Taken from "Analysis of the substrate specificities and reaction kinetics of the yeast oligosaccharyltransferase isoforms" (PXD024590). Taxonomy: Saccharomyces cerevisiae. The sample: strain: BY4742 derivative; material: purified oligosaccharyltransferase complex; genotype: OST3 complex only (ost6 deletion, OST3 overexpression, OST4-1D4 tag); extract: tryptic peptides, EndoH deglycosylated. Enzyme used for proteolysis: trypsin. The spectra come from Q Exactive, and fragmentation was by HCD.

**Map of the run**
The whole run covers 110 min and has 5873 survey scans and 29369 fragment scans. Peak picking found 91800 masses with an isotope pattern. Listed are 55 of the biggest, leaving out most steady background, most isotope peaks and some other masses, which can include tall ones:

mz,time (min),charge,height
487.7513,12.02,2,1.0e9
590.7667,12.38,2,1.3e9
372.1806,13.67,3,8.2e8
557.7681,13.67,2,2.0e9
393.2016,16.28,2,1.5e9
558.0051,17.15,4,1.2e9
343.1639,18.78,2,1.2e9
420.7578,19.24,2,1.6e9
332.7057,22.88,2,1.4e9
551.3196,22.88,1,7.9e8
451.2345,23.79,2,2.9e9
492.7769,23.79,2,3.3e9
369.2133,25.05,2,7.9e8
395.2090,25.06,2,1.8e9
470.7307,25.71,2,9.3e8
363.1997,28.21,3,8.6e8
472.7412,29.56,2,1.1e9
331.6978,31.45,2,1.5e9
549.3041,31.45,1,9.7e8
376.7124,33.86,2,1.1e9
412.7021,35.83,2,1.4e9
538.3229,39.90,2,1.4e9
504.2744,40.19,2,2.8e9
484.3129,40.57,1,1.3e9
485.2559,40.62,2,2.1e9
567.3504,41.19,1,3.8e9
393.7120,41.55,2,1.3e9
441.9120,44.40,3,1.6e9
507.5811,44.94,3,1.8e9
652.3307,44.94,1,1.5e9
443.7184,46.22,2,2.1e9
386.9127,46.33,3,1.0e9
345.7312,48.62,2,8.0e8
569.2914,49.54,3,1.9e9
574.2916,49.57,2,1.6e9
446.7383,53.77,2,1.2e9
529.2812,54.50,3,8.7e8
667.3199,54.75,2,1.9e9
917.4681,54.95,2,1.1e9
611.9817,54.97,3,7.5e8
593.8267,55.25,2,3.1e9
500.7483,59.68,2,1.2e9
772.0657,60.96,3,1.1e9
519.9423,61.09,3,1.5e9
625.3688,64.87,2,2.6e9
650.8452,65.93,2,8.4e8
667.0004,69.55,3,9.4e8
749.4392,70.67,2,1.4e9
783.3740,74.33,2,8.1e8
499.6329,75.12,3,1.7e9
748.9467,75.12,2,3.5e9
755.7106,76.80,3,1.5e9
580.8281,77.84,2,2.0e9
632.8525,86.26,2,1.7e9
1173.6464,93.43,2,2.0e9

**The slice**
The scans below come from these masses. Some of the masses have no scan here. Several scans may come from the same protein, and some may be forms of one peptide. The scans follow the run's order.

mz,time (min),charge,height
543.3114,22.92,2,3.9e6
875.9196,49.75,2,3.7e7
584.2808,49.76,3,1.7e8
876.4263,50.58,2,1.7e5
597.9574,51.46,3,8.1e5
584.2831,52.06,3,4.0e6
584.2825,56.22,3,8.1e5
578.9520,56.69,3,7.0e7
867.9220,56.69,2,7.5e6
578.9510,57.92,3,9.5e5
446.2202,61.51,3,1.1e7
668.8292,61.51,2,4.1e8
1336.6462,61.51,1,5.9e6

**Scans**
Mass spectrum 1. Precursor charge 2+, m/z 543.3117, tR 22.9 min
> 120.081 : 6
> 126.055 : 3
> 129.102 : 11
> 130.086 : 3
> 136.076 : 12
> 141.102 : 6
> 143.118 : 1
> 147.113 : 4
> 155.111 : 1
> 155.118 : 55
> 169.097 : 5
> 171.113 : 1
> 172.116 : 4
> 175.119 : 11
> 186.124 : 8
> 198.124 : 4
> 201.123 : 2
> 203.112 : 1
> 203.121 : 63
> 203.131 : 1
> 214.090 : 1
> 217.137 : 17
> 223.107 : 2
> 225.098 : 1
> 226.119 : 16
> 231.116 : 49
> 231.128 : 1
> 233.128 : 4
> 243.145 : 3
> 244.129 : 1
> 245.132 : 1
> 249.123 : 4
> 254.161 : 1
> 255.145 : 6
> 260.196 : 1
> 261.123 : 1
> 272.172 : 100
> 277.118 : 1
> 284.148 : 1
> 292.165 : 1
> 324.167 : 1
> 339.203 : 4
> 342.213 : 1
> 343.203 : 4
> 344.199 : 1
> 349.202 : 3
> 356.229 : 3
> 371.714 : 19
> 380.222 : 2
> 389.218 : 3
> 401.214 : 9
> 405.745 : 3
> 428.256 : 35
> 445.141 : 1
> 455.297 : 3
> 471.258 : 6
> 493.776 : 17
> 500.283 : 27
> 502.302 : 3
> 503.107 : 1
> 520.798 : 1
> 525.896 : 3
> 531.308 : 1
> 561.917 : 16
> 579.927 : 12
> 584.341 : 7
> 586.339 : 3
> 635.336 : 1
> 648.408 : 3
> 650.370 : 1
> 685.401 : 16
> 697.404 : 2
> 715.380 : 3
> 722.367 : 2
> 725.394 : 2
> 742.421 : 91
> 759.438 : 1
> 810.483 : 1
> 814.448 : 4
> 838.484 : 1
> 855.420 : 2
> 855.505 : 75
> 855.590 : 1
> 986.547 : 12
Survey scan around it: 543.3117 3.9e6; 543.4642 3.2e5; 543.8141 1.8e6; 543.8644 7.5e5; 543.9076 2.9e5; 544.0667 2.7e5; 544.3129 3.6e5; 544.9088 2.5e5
Annotation: 143.12 internal-IG-CO | 171.11 internal-IG | 175.12 y1 | 203.12 a2 | 217.14 internal-MI-CO | 231.12 b2 | 243.15 internal-GK[Carbamidomethyl] | 245.13 internal-MI | 254.16 y2-H2O | 255.15 y2-NH3 | 272.17 y2 | 342.21 internal-GK[Carbamidomethyl]V | 343.20 b6 2+ | 344.20 b3 | 356.23 internal-IGK[Carbamidomethyl] | 371.71 y6 2+ | 428.26 y7 2+ | 455.30 internal-IGK[Carbamidomethyl]V | 471.26 internal-GK[Carbamidomethyl]VE | 493.78 y8 2+ | 500.28 y4 | 586.34 b5 | 685.40 b6 | 725.39 y6-NH3 | 742.42 y6 | 814.45 b7 | 838.48 y7-NH3 | 855.51 y7 | 986.55 y8
Hits: {"VMIGK[Carbamidomethyl]VEPR": "favoured"}
Protein: Dolichyl-diphosphooligosaccharide--protein glycosyltransferase subunit SWP1 (SWP1, Q02795), if the peptide is right

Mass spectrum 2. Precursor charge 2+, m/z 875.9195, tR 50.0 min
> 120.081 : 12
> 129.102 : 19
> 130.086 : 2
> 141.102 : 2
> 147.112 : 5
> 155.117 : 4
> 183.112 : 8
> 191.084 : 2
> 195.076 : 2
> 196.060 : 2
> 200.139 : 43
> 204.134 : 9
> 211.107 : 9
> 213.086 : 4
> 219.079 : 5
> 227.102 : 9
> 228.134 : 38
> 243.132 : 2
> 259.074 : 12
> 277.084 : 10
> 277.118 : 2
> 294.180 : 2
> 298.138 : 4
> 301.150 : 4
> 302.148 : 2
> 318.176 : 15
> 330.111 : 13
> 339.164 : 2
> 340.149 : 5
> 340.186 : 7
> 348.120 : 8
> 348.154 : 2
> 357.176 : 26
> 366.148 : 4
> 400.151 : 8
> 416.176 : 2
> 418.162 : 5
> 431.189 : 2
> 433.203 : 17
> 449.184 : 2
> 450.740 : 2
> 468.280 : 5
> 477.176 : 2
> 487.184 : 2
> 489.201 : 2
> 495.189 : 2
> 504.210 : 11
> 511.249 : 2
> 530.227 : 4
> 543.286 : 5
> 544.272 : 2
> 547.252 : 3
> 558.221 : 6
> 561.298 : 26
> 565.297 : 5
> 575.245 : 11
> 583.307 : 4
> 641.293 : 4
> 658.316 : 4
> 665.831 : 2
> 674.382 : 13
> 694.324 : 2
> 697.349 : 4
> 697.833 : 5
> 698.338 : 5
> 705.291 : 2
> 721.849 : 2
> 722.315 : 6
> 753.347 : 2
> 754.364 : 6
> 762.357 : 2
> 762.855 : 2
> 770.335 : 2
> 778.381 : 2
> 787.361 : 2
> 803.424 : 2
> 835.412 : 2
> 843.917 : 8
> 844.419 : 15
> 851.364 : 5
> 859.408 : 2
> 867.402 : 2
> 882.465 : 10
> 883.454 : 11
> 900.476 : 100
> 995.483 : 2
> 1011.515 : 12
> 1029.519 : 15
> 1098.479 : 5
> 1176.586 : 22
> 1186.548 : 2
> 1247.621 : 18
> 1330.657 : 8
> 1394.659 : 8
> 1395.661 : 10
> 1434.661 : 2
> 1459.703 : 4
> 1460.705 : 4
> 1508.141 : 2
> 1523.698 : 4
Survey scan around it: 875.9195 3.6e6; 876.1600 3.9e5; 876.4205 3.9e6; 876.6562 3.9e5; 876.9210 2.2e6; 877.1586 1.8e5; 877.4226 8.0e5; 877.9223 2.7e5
Annotation: 120.08 imm. F | 129.10 y1-H2O | 130.09 y1-NH3 | 147.11 y1 | 191.08 internal-M[Oxidation]A-CO | 200.14 a2 | 204.13 y2 | 211.11 b2-NH3 | 219.08 internal-M[Oxidation]A | 227.10 internal-EP | 228.13 b2 | 243.13 internal-LE | 259.07 internal-EM[Oxidation]-H2O | 277.08 internal-EM[Oxidation] | 277.12 internal-FE | 301.15 y3-NH3 | 318.18 y3 | 330.11 internal-EM[Oxidation]A-H2O | 339.16 b3-H2O | 340.15 b3-NH3 | 340.19 internal-PEI | 348.12 internal-EM[Oxidation]A | 348.15 internal-AFE | 357.18 b3 | 366.15 internal-M[Oxidation]AF | 416.18 y4-NH3 | 433.20 y4 | 450.74 y8 2+ | 468.28 internal-PEIK | 487.18 b4-NH3 | 495.19 internal-EM[Oxidation]AF | 504.21 b4 | 511.25 b5-CH4SO | 543.29 y5-H2O | 544.27 y5-NH3 | 547.25 a5 | 558.22 b5-NH3 | 561.30 y5 | 575.25 b5 | 583.31 internal-PEIKD | 658.32 b6-CH4SO | 665.83 y12-CH4SO 2+ | 674.38 y6 | 694.32 a6 | 697.35 internal-PEIKDN | 697.83 y12 2+ | 698.34 y12 2+ isotope | 705.29 b6-NH3 | 722.32 b6 | 753.35 y13-H2O 2+ | 762.36 y13 2+ | 762.86 y13 2+ isotope | 787.36 b7-CH4SO | 803.42 y7 | 843.92 p-CH4SO 2+ | 844.42 p-CH4SO 2+ isotope | 851.36 b7 | 867.40 p-NH3 2+ | 882.47 y8-H2O | 883.45 y8-NH3 | 900.48 y8 | 1011.52 y9-H2O | 1029.52 y9 | 1176.59 y10 | 1247.62 y11 | 1330.66 y12-CH4SO | 1394.66 y12 | 1395.66 y12 isotope | 1459.70 y13-CH4SO | 1460.71 y13-CH4SO isotope | 1523.70 y13
Hits: {"NLEM[Oxidation]AFEPEIKDNGK": "secure"}
Protein: Dolichyl-diphosphooligosaccharide--protein glycosyltransferase subunit SWP1 (SWP1, Q02795)

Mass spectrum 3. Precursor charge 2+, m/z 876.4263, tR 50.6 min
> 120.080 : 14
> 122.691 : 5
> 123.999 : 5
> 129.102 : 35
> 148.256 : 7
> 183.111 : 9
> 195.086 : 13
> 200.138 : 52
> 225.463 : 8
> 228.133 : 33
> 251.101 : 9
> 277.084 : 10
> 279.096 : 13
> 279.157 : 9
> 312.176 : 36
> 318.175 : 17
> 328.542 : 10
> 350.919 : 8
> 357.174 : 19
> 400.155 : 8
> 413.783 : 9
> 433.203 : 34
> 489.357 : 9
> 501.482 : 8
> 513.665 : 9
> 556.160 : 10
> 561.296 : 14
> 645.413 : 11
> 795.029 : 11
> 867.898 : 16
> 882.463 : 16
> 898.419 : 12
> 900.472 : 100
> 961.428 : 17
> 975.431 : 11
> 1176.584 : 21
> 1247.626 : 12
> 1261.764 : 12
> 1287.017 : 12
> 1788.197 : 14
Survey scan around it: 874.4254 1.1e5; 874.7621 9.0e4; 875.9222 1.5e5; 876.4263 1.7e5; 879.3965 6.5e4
Annotation: 120.08 imm. F | 129.10 y1-H2O | 200.14 a2 | 228.13 b2 | 277.08 internal-EM[Oxidation] | 318.18 y3 | 357.17 b3 | 433.20 y4 | 561.30 y5 | 882.46 y8-H2O | 900.47 y8 | 1176.58 y10 | 1247.63 y11
Hits: {"NLEM[Oxidation]AFEPEIKDNGK via the M+1 peak": "secure"}
Protein: Dolichyl-diphosphooligosaccharide--protein glycosyltransferase subunit SWP1 (SWP1, Q02795)

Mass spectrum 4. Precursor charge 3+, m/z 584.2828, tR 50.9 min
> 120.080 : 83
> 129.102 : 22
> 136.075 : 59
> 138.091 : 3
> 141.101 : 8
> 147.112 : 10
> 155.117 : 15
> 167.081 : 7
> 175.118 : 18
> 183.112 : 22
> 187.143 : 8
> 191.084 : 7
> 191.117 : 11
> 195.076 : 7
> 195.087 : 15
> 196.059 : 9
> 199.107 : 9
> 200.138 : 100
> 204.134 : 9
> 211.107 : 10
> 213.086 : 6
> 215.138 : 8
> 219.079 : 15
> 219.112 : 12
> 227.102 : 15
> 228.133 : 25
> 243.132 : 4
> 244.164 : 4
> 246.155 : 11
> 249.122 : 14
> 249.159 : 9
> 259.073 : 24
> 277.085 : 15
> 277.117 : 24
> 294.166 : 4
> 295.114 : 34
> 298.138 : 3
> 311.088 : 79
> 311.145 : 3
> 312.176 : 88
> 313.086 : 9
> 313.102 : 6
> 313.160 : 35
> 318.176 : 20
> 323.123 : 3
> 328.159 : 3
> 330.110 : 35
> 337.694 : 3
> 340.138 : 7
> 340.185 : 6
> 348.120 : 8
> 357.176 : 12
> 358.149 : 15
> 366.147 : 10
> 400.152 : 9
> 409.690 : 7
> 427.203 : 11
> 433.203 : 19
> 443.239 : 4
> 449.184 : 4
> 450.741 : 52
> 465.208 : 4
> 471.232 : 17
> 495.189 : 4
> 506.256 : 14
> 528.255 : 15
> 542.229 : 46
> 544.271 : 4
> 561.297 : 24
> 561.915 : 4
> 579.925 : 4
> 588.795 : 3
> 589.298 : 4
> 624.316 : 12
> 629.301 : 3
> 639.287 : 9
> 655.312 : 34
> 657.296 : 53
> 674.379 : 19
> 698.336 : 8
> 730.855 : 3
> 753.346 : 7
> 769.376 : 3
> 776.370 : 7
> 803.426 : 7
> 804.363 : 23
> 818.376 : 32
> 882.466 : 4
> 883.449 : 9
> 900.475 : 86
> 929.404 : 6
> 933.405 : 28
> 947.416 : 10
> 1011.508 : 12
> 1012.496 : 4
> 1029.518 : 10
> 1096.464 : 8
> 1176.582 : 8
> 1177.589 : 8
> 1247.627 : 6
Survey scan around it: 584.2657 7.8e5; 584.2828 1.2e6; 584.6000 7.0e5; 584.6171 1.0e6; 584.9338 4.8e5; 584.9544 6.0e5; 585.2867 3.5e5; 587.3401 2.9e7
Same neutral mass as scan 2, at another charge. Recurring here: that scan's y5, y6, y7, y8, y8 2+, y9, y10 and y11.
Annotation: 120.08 imm. F | 129.10 y1-H2O | 147.11 y1 | 200.14 a2 | 204.13 y2 | 211.11 b2-NH3 | 228.13 b2 | 318.18 y3 | 330.11 internal-EM[Oxidation]A-H2O | 337.69 y6 2+ | 340.19 internal-PEI | 348.12 internal-EM[Oxidation]A | 357.18 b3 | 366.15 internal-M[Oxidation]AF | 433.20 y4 | 450.74 y8 2+ | 495.19 internal-EM[Oxidation]AF | 506.26 y9-H2O 2+ | 544.27 y5-NH3 | 561.30 y5 | 588.80 y10 2+ | 589.30 y10 2+ isotope | 624.32 y11 2+ | 674.38 y6 | 753.35 y13-H2O 2+ | 803.43 y7 | 882.47 y8-H2O | 883.45 y8-NH3 | 900.48 y8 | 1011.51 y9-H2O | 1012.50 y9-NH3 | 1029.52 y9 | 1176.58 y10 | 1177.59 y10 isotope | 1247.63 y11
Hits: {"NLEM[Oxidation]AFEPEIKDNGK": "secure"}
Protein: Dolichyl-diphosphooligosaccharide--protein glycosyltransferase subunit SWP1 (SWP1, Q02795)

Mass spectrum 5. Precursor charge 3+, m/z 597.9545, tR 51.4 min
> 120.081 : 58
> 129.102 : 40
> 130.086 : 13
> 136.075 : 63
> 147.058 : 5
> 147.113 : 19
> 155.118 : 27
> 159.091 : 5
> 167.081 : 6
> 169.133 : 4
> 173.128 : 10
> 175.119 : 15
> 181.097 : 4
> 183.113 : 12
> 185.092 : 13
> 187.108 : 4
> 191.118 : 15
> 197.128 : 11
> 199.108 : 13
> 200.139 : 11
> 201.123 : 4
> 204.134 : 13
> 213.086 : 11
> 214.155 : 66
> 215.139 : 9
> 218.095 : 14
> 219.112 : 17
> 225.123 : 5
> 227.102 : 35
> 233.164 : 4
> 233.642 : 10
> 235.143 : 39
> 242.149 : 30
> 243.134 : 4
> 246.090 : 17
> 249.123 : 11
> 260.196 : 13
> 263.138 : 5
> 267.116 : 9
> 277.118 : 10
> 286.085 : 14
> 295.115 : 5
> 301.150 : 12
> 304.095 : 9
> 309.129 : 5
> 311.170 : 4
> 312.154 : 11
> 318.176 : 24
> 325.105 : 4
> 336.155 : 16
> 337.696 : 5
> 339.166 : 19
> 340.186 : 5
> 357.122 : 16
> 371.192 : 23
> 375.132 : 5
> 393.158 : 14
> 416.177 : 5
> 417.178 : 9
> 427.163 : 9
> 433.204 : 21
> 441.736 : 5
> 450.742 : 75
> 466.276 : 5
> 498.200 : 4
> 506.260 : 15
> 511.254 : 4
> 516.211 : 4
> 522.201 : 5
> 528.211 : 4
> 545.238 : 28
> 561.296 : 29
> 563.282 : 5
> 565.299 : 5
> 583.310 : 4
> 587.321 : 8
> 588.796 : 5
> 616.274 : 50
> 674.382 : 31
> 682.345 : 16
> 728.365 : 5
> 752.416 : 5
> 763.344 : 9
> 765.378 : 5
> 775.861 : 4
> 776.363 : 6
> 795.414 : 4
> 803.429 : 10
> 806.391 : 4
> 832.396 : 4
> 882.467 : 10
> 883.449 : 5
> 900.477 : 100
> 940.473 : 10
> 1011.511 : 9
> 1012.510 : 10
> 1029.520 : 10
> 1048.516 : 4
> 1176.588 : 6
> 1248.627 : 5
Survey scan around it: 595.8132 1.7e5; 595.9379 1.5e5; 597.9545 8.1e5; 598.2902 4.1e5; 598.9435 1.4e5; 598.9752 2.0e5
Annotation: 120.08 imm. F | 129.10 y1-H2O | 130.09 y1-NH3 | 147.11 y1 | 187.11 y2-NH3 | 191.12 internal-AF-CO | 199.11 internal-EP-CO | 204.13 y2 | 215.14 internal-LE-CO | 219.11 internal-AF | 225.12 internal-LE-H2O | 227.10 internal-EP | 243.13 internal-LE | 249.12 internal-FE-CO | 277.12 internal-FE | 301.15 y3-NH3 | 318.18 y3 | 337.70 y6 2+ | 340.19 internal-PEI | 416.18 y4-NH3 | 433.20 y4 | 441.74 y8-H2O 2+ | 450.74 y8 2+ | 506.26 y9-H2O 2+ | 528.21 b4-NH3 | 545.24 b4 | 561.30 y5 | 583.31 internal-PEIKD | 588.80 y10 2+ | 616.27 b5 | 674.38 y6 | 763.34 b6 | 803.43 y7 | 882.47 y8-H2O | 883.45 y8-NH3 | 900.48 y8 | 1011.51 y9-H2O | 1012.51 y9-H2O isotope | 1029.52 y9 | 1176.59 y10
Hits: {"[Carbamidomethyl]-NLEMAFEPEIKDNGK": "outside chance", "NLEM[Carbamidomethyl]AFEPEIKDNGK": "outside chance"}
Same sequence; the site is what is uncertain.
Protein: Dolichyl-diphosphooligosaccharide--protein glycosyltransferase subunit SWP1 (SWP1, Q02795), if the peptide is right

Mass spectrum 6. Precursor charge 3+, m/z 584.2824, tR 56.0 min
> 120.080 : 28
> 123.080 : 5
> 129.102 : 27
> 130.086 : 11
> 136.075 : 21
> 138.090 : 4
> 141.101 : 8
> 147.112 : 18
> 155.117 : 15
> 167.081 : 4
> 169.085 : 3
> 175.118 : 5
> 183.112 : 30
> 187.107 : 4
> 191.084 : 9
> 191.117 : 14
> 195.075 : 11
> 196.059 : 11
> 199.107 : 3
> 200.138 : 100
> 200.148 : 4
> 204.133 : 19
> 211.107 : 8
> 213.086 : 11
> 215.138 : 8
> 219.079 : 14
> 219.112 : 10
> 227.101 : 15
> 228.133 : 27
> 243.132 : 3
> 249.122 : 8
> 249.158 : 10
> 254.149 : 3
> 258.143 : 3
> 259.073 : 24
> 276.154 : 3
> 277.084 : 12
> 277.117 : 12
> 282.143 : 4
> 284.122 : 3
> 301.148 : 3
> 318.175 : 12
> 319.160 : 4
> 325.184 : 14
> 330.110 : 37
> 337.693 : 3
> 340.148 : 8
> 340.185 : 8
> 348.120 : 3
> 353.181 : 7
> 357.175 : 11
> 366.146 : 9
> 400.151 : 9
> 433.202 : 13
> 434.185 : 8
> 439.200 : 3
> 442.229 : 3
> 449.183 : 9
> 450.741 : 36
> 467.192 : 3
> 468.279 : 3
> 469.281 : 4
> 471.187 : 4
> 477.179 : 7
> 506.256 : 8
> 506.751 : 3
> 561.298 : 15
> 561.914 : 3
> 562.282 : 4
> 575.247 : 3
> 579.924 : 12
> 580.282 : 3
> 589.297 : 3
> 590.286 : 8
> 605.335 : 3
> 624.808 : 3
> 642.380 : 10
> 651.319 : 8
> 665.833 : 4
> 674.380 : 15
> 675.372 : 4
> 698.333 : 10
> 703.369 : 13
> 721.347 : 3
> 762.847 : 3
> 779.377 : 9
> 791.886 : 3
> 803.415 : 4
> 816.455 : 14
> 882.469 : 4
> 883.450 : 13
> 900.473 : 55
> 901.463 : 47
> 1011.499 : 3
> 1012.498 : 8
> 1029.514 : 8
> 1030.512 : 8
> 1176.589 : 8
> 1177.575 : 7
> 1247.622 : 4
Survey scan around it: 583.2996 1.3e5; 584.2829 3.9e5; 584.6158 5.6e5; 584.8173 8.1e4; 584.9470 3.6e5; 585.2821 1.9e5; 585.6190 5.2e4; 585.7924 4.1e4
Same neutral mass as scan 2, at another charge, but 6 min later. Recurring here: that scan's y5, y6, y7, y8, y8 2+, y9, y10 and y11.
Annotation: 120.08 imm. F | 129.10 y1-H2O | 130.09 y1-NH3 | 147.11 y1 | 187.11 y2-NH3 | 191.08 internal-M[Oxidation]A-CO | 191.12 internal-AF-CO | 199.11 internal-EP-CO | 200.14 a2 | 204.13 y2 | 211.11 b2-NH3 | 215.14 internal-LE-CO | 219.08 internal-M[Oxidation]A | 219.11 internal-AF | 227.10 internal-EP | 228.13 b2 | 243.13 internal-LE | 249.12 internal-FE-CO | 259.07 internal-EM[Oxidation]-H2O | 277.08 internal-EM[Oxidation] | 277.12 internal-FE | 301.15 y3-NH3 | 318.18 y3 | 330.11 internal-EM[Oxidation]A-H2O | 337.69 y6 2+ | 340.15 b3-NH3 | 340.19 internal-PEI | 348.12 internal-EM[Oxidation]A | 357.18 b3 | 366.15 internal-M[Oxidation]AF | 433.20 y4 | 442.23 y8-NH3 2+ | 450.74 y8 2+ | 468.28 internal-PEIK | 506.26 y9-H2O 2+ | 506.75 y9-NH3 2+ | 561.30 y5 | 575.25 b5 | 580.28 y10-NH3 2+ | 674.38 y6 | 803.42 y7 | 882.47 y8-H2O | 883.45 y8-NH3 | 900.47 y8 | 1011.50 y9-H2O | 1012.50 y9-NH3 | 1029.51 y9 | 1030.51 y9 isotope | 1176.59 y10 | 1247.62 y11
Hits: {"NLEM[Oxidation]AFEPEIKDNGK": "secure"}
Protein: Dolichyl-diphosphooligosaccharide--protein glycosyltransferase subunit SWP1 (SWP1, Q02795)

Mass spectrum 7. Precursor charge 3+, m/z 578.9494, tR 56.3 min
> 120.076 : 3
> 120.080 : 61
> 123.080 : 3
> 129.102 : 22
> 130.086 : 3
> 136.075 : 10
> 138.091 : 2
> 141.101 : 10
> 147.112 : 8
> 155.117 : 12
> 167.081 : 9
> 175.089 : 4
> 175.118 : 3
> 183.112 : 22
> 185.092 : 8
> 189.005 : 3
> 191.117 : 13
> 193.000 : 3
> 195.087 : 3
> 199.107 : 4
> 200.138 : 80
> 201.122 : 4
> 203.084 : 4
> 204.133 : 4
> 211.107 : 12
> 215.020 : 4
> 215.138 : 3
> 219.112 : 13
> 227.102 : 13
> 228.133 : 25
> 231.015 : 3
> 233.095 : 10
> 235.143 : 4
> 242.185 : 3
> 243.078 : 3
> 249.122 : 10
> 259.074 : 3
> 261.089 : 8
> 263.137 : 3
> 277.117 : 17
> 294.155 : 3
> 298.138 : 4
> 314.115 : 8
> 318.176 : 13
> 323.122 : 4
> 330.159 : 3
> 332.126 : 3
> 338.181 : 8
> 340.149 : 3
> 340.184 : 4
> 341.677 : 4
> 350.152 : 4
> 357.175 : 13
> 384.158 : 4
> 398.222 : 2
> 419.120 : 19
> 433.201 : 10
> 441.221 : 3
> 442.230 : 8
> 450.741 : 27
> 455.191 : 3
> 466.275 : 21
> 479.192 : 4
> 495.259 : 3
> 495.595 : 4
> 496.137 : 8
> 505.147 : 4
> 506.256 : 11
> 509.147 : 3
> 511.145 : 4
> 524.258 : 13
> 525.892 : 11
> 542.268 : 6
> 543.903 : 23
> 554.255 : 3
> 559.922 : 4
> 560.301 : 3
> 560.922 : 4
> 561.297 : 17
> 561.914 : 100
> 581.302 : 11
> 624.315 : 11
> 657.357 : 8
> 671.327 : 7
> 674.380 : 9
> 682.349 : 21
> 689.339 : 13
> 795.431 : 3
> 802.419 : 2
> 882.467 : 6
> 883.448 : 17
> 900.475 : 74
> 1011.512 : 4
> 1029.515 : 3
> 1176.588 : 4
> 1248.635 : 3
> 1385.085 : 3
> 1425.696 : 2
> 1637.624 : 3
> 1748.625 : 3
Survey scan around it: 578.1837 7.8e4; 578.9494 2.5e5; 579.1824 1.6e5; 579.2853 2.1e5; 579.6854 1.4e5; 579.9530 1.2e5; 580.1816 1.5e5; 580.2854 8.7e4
Relative to scan 2, this peptide measures about 16.00 Da lighter. The peaks in common include scan 2's y3, y4, y5, y6, y8, y8 2+, y9 and y10.
Annotation: 120.08 imm. F | 129.10 y1-H2O | 130.09 y1-NH3 | 147.11 y1 | 175.09 internal-MA-CO | 191.12 internal-AF-CO | 199.11 internal-EP-CO | 200.14 a2 | 203.08 internal-MA | 204.13 y2 | 211.11 b2-NH3 | 219.11 internal-AF | 227.10 internal-EP | 228.13 b2 | 233.10 internal-EM-CO | 242.19 internal-IK | 243.08 internal-EM-H2O | 249.12 internal-FE-CO | 261.09 internal-EM | 277.12 internal-FE | 314.12 internal-EMA-H2O | 318.18 y3 | 332.13 internal-EMA | 340.15 b3-NH3 | 340.18 internal-PEI | 350.15 internal-MAF | 357.18 b3 | 433.20 y4 | 442.23 y8-NH3 2+ | 450.74 y8 2+ | 479.19 internal-EMAF | 506.26 y9-H2O 2+ | 561.30 y5 | 624.32 y11 2+ | 657.36 y6-NH3 | 674.38 y6 | 882.47 y8-H2O | 883.45 y8-NH3 | 900.48 y8 | 1011.51 y9-H2O | 1029.52 y9 | 1176.59 y10
Hits: {"NLEMAFEPEIKDNGK": "secure"}
Protein: Dolichyl-diphosphooligosaccharide--protein glycosyltransferase subunit SWP1 (SWP1, Q02795)

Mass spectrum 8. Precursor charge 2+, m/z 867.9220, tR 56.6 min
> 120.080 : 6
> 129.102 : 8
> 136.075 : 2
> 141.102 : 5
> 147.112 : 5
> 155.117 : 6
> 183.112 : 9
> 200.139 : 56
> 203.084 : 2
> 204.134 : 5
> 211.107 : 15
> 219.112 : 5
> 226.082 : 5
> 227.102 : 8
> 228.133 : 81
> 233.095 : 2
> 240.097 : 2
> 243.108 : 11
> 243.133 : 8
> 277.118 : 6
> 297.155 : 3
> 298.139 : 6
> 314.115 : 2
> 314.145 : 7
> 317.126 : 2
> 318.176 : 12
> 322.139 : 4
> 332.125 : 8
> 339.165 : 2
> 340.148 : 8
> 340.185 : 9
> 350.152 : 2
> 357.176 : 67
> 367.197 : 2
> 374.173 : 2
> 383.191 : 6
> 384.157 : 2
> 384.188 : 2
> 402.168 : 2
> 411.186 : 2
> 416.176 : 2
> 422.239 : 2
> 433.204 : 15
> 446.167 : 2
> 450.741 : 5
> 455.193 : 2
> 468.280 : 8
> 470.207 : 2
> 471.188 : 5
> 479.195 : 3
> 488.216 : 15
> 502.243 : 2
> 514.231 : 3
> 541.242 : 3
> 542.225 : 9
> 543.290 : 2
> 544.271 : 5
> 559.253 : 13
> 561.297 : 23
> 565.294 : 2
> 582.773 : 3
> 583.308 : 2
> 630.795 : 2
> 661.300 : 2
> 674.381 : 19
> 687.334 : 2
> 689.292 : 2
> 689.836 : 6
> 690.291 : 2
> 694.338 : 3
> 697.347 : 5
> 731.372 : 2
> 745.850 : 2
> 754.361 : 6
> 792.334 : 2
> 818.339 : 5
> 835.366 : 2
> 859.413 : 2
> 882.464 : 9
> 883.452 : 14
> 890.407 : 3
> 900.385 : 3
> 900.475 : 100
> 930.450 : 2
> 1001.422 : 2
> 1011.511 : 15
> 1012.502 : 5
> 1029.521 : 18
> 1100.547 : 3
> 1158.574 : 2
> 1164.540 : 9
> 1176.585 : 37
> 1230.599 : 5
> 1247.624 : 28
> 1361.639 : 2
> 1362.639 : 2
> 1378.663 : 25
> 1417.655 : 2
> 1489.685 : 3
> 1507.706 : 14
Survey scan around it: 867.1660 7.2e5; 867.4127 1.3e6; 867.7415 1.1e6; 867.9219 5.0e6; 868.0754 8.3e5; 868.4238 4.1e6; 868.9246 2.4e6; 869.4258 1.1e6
Same neutral mass as scan 7, at another charge and at about the same time. Recurring here: that scan's y3, y4, y5, y6, y8, y8 2+, y9 and y10.
Annotation: 120.08 imm. F | 129.10 y1-H2O | 147.11 y1 | 200.14 a2 | 203.08 internal-MA | 204.13 y2 | 211.11 b2-NH3 | 219.11 internal-AF | 227.10 internal-EP | 228.13 b2 | 243.13 internal-LE | 277.12 internal-FE | 314.12 internal-EMA-H2O | 318.18 y3 | 332.13 internal-EMA | 339.17 b3-H2O | 340.15 b3-NH3 | 340.19 internal-PEI | 350.15 internal-MAF | 357.18 b3 | 374.17 internal-LEM | 416.18 y4-NH3 | 433.20 y4 | 450.74 y8 2+ | 468.28 internal-PEIK | 470.21 b4-H2O | 471.19 b4-NH3 | 479.20 internal-EMAF | 488.22 b4 | 541.24 b5-H2O | 542.23 b5-NH3 | 543.29 y5-H2O | 544.27 y5-NH3 | 559.25 b5 | 561.30 y5 | 583.31 internal-PEIKD | 674.38 y6 | 689.29 b6-NH3 | 689.84 y12 2+ | 697.35 internal-PEIKDN | 745.85 y13-NH3 2+ | 754.36 y13 2+ | 818.34 b7-NH3 | 835.37 b7 | 859.41 p-NH3 2+ | 882.46 y8-H2O | 883.45 y8-NH3 | 900.48 y8 | 1011.51 y9-H2O | 1029.52 y9 | 1158.57 y10-H2O | 1176.59 y10 | 1230.60 y11-NH3 | 1247.62 y11 | 1361.64 y12-NH3 | 1362.64 y12-NH3 isotope | 1378.66 y12 | 1417.66 b12 | 1489.69 y13-H2O | 1507.71 y13
Hits: {"NLEMAFEPEIKDNGK": "secure"}
Protein: Dolichyl-diphosphooligosaccharide--protein glycosyltransferase subunit SWP1 (SWP1, Q02795)

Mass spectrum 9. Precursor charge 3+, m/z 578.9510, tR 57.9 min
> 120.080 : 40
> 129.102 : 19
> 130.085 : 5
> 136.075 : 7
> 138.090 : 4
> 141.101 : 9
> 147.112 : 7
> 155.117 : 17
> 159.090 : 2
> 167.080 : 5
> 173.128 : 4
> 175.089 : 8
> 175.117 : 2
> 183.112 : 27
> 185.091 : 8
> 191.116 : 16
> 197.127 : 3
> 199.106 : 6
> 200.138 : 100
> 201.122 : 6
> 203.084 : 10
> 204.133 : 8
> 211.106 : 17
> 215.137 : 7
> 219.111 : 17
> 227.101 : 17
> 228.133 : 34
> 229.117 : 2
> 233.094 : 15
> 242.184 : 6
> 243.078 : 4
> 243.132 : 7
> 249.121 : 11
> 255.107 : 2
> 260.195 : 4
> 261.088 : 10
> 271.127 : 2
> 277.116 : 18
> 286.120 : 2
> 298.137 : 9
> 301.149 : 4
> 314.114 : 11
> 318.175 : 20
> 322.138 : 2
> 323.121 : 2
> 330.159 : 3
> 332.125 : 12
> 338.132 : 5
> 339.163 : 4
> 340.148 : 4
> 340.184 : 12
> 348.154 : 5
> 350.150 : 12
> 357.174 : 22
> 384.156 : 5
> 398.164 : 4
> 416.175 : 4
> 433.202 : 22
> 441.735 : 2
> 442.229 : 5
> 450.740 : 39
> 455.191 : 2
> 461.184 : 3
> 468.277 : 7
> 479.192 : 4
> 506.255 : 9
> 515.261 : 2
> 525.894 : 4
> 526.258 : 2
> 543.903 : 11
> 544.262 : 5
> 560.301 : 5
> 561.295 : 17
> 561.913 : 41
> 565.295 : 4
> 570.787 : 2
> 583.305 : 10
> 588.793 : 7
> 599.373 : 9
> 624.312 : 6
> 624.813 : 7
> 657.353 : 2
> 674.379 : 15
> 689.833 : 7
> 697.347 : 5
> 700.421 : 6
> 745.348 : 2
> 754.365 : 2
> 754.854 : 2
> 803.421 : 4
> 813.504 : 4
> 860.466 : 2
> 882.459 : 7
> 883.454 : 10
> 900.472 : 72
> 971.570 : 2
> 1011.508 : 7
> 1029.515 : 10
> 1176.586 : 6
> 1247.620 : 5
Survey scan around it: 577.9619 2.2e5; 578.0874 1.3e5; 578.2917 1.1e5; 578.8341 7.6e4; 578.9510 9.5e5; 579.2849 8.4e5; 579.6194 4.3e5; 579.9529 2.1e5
Same neutral mass as scan 8, at another charge. The peaks in common include scan 8's y5, y6, y8, y8 2+, y9, y10, y11 and y12 2+.
Annotation: 120.08 imm. F | 129.10 y1-H2O | 130.09 y1-NH3 | 147.11 y1 | 175.09 internal-MA-CO | 191.12 internal-AF-CO | 199.11 internal-EP-CO | 200.14 a2 | 203.08 internal-MA | 204.13 y2 | 211.11 b2-NH3 | 215.14 internal-LE-CO | 219.11 internal-AF | 227.10 internal-EP | 228.13 b2 | 233.09 internal-EM-CO | 242.18 internal-IK | 243.08 internal-EM-H2O | 243.13 internal-LE | 249.12 internal-FE-CO | 261.09 internal-EM | 277.12 internal-FE | 301.15 y3-NH3 | 314.11 internal-EMA-H2O | 318.18 y3 | 332.13 internal-EMA | 339.16 b3-H2O | 340.15 b3-NH3 | 340.18 internal-PEI | 348.15 internal-AFE | 350.15 internal-MAF | 357.17 b3 | 416.18 y4-NH3 | 433.20 y4 | 441.74 y8-H2O 2+ | 442.23 y8-NH3 2+ | 450.74 y8 2+ | 468.28 internal-PEIK | 479.19 internal-EMAF | 506.26 y9-H2O 2+ | 515.26 y9 2+ | 561.30 y5 | 583.31 internal-PEIKD | 588.79 y10 2+ | 624.31 y11 2+ | 624.81 y11 2+ isotope | 657.35 y6-NH3 | 674.38 y6 | 689.83 y12 2+ | 697.35 internal-PEIKDN | 745.35 y13-H2O 2+ | 803.42 y7 | 882.46 y8-H2O | 883.45 y8-NH3 | 900.47 y8 | 1011.51 y9-H2O | 1029.52 y9 | 1176.59 y10 | 1247.62 y11
Hits: {"NLEMAFEPEIKDNGK": "secure"}
Protein: Dolichyl-diphosphooligosaccharide--protein glycosyltransferase subunit SWP1 (SWP1, Q02795)

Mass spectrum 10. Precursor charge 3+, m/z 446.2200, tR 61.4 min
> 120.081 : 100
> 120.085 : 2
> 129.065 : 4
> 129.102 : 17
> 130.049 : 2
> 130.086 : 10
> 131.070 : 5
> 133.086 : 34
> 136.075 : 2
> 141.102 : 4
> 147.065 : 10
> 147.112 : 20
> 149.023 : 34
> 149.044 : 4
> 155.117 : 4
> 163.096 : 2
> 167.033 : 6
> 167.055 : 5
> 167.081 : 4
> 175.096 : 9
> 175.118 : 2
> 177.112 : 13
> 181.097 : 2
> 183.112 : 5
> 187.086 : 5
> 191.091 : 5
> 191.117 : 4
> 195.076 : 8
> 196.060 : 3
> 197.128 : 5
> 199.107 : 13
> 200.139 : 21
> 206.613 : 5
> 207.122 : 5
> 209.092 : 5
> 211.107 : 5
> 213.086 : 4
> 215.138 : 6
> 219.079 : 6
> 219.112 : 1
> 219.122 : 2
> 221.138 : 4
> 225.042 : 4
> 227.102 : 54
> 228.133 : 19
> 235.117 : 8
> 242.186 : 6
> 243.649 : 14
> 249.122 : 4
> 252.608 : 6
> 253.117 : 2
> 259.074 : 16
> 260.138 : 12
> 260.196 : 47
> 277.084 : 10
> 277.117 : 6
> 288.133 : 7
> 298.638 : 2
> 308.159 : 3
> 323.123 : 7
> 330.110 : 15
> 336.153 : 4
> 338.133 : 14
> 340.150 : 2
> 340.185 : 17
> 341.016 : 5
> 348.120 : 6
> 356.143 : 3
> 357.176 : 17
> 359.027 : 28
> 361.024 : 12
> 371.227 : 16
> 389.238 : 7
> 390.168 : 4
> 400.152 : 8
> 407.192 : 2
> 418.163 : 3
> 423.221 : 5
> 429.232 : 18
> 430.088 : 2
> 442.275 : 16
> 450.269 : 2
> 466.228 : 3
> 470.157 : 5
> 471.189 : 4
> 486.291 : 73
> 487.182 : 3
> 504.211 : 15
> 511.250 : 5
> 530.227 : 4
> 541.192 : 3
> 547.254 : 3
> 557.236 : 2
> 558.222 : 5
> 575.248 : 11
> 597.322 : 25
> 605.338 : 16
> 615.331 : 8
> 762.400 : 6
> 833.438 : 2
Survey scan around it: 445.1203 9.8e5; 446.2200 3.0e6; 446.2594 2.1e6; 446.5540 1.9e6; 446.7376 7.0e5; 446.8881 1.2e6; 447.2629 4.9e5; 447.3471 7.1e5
Against scan 2, this peptide measures about 414.19 Da lighter. Shared peaks include scan 2's b2, b3, b4, b5 and y1. Shifted by that mass, divided by the ion's charge: that scan's y6 to 260.20 (y2 here), y7 to 389.24 (y3 here), y8 to 486.29 (y4 here), y8 2+ to 243.65 (y4 2+ here), y9 to 615.33 (y5 here).
Annotation: 120.08 imm. F | 129.10 y1-H2O | 130.09 y1-NH3 | 147.11 y1 | 191.12 internal-AF-CO | 199.11 internal-EP-CO | 200.14 a2 | 209.09 internal-EP-H2O | 211.11 b2-NH3 | 219.08 internal-M[Oxidation]A | 219.11 internal-AF | 227.10 internal-EP | 228.13 b2 | 242.19 y2-H2O | 243.65 y4 2+ | 249.12 internal-FE-CO | 259.07 internal-EM[Oxidation]-H2O | 260.20 y2 | 277.08 internal-EM[Oxidation] | 277.12 internal-FE | 330.11 internal-EM[Oxidation]A-H2O | 338.13 internal-EPE-H2O | 340.15 b3-NH3 | 340.19 internal-PEI | 348.12 internal-EM[Oxidation]A | 356.14 internal-EPE | 357.18 b3 | 371.23 y3-H2O | 389.24 y3 | 390.17 internal-LEM[Oxidation] | 486.29 y4 | 487.18 b4-NH3 | 504.21 b4 | 511.25 b5-CH4SO | 547.25 a5 | 557.24 b5-H2O | 558.22 b5-NH3 | 575.25 b5 | 597.32 y5-H2O | 615.33 y5 | 762.40 y6 | 833.44 y7
Hits: {"NLEM[Oxidation]AFEPEIK": "secure"}
Protein: Dolichyl-diphosphooligosaccharide--protein glycosyltransferase subunit SWP1 (SWP1, Q02795)

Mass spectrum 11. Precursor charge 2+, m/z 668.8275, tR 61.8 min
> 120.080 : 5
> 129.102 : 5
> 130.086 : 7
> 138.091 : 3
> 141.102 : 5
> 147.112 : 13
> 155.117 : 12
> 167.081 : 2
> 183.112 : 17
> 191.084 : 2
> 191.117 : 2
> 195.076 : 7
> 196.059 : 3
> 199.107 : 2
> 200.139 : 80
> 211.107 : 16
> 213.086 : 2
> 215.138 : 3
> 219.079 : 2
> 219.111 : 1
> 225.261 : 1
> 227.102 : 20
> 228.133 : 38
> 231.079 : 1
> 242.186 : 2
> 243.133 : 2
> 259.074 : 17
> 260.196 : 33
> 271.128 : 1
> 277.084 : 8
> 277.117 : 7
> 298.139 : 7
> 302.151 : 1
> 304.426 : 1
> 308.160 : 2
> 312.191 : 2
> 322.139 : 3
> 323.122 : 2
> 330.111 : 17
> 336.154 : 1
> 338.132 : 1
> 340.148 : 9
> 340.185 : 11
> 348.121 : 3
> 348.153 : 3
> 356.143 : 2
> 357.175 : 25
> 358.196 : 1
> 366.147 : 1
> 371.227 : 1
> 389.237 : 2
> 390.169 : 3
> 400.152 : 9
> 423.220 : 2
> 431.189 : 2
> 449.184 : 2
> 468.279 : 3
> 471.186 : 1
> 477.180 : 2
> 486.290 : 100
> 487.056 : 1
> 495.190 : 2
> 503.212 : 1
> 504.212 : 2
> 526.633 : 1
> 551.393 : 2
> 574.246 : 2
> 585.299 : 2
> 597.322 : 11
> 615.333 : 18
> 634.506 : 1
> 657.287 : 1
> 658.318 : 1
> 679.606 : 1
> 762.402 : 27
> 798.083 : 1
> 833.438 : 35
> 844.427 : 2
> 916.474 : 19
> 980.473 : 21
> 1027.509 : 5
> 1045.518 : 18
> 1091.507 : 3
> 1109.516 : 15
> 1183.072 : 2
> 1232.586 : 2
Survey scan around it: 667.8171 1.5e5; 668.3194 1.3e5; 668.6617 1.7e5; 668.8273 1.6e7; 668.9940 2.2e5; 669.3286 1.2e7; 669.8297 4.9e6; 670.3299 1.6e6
Same neutral mass as scan 10, in a different charge state and at about the same time. Recurring here: that scan's b4, y1, y2, y3, y4, y5, y6 and y7.
Annotation: 120.08 imm. F | 129.10 y1-H2O | 130.09 y1-NH3 | 147.11 y1 | 191.08 internal-M[Oxidation]A-CO | 191.12 internal-AF-CO | 199.11 internal-EP-CO | 200.14 a2 | 211.11 b2-NH3 | 215.14 internal-LE-CO | 219.08 internal-M[Oxidation]A | 219.11 internal-AF | 227.10 internal-EP | 228.13 b2 | 242.19 y2-H2O | 243.13 internal-LE | 259.07 internal-EM[Oxidation]-H2O | 260.20 y2 | 277.08 internal-EM[Oxidation] | 277.12 internal-FE | 330.11 internal-EM[Oxidation]A-H2O | 338.13 internal-EPE-H2O | 340.15 b3-NH3 | 340.19 internal-PEI | 348.12 internal-EM[Oxidation]A | 348.15 internal-AFE | 356.14 internal-EPE | 357.18 b3 | 366.15 internal-M[Oxidation]AF | 371.23 y3-H2O | 389.24 y3 | 390.17 internal-LEM[Oxidation] | 468.28 y4-H2O | 486.29 y4 | 495.19 internal-EM[Oxidation]AF | 503.21 internal-FEPE | 504.21 b4 | 597.32 y5-H2O | 615.33 y5 | 658.32 b6-CH4SO | 762.40 y6 | 833.44 y7 | 916.47 y8-CH4SO | 980.47 y8 | 1045.52 y9-CH4SO | 1091.51 y9-H2O | 1109.52 y9
Hits: {"NLEM[Oxidation]AFEPEIK": "secure"}
Protein: Dolichyl-diphosphooligosaccharide--protein glycosyltransferase subunit SWP1 (SWP1, Q02795)

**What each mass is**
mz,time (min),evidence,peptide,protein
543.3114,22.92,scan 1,VMIGK[Carbamidomethyl]VEPR (uncertain),"SWP1, if the peptide is right"
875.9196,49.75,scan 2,NLEM[Oxidation]AFEPEIKDNGK,SWP1
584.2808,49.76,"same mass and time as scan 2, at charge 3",NLEM[Oxidation]AFEPEIKDNGK,SWP1
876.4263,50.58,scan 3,NLEM[Oxidation]AFEPEIKDNGK via the M+1 peak,SWP1
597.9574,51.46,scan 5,[Carbamidomethyl]-NLEMAFEPEIKDNGK (only a guess),"SWP1, if the peptide is right"
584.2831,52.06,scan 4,NLEM[Oxidation]AFEPEIKDNGK,SWP1
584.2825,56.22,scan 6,NLEM[Oxidation]AFEPEIKDNGK,SWP1
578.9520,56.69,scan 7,NLEMAFEPEIKDNGK,SWP1
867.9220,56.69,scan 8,NLEMAFEPEIKDNGK,SWP1
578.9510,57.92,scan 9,NLEMAFEPEIKDNGK,SWP1
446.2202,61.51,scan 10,NLEM[Oxidation]AFEPEIK,SWP1
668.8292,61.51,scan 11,NLEM[Oxidation]AFEPEIK,SWP1
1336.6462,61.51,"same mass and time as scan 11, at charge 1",NLEM[Oxidation]AFEPEIK,SWP1

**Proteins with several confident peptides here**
- Scans 2, 3, 4, 6, 7, 8, 9, 10 and 11: 2 peptides of Dolichyl-diphosphooligosaccharide--protein glycosyltransferase subunit SWP1 (SWP1, Q02795). These scans cover residues 91-105 of its 286 residues. Scans 1 and 5 may belong here too.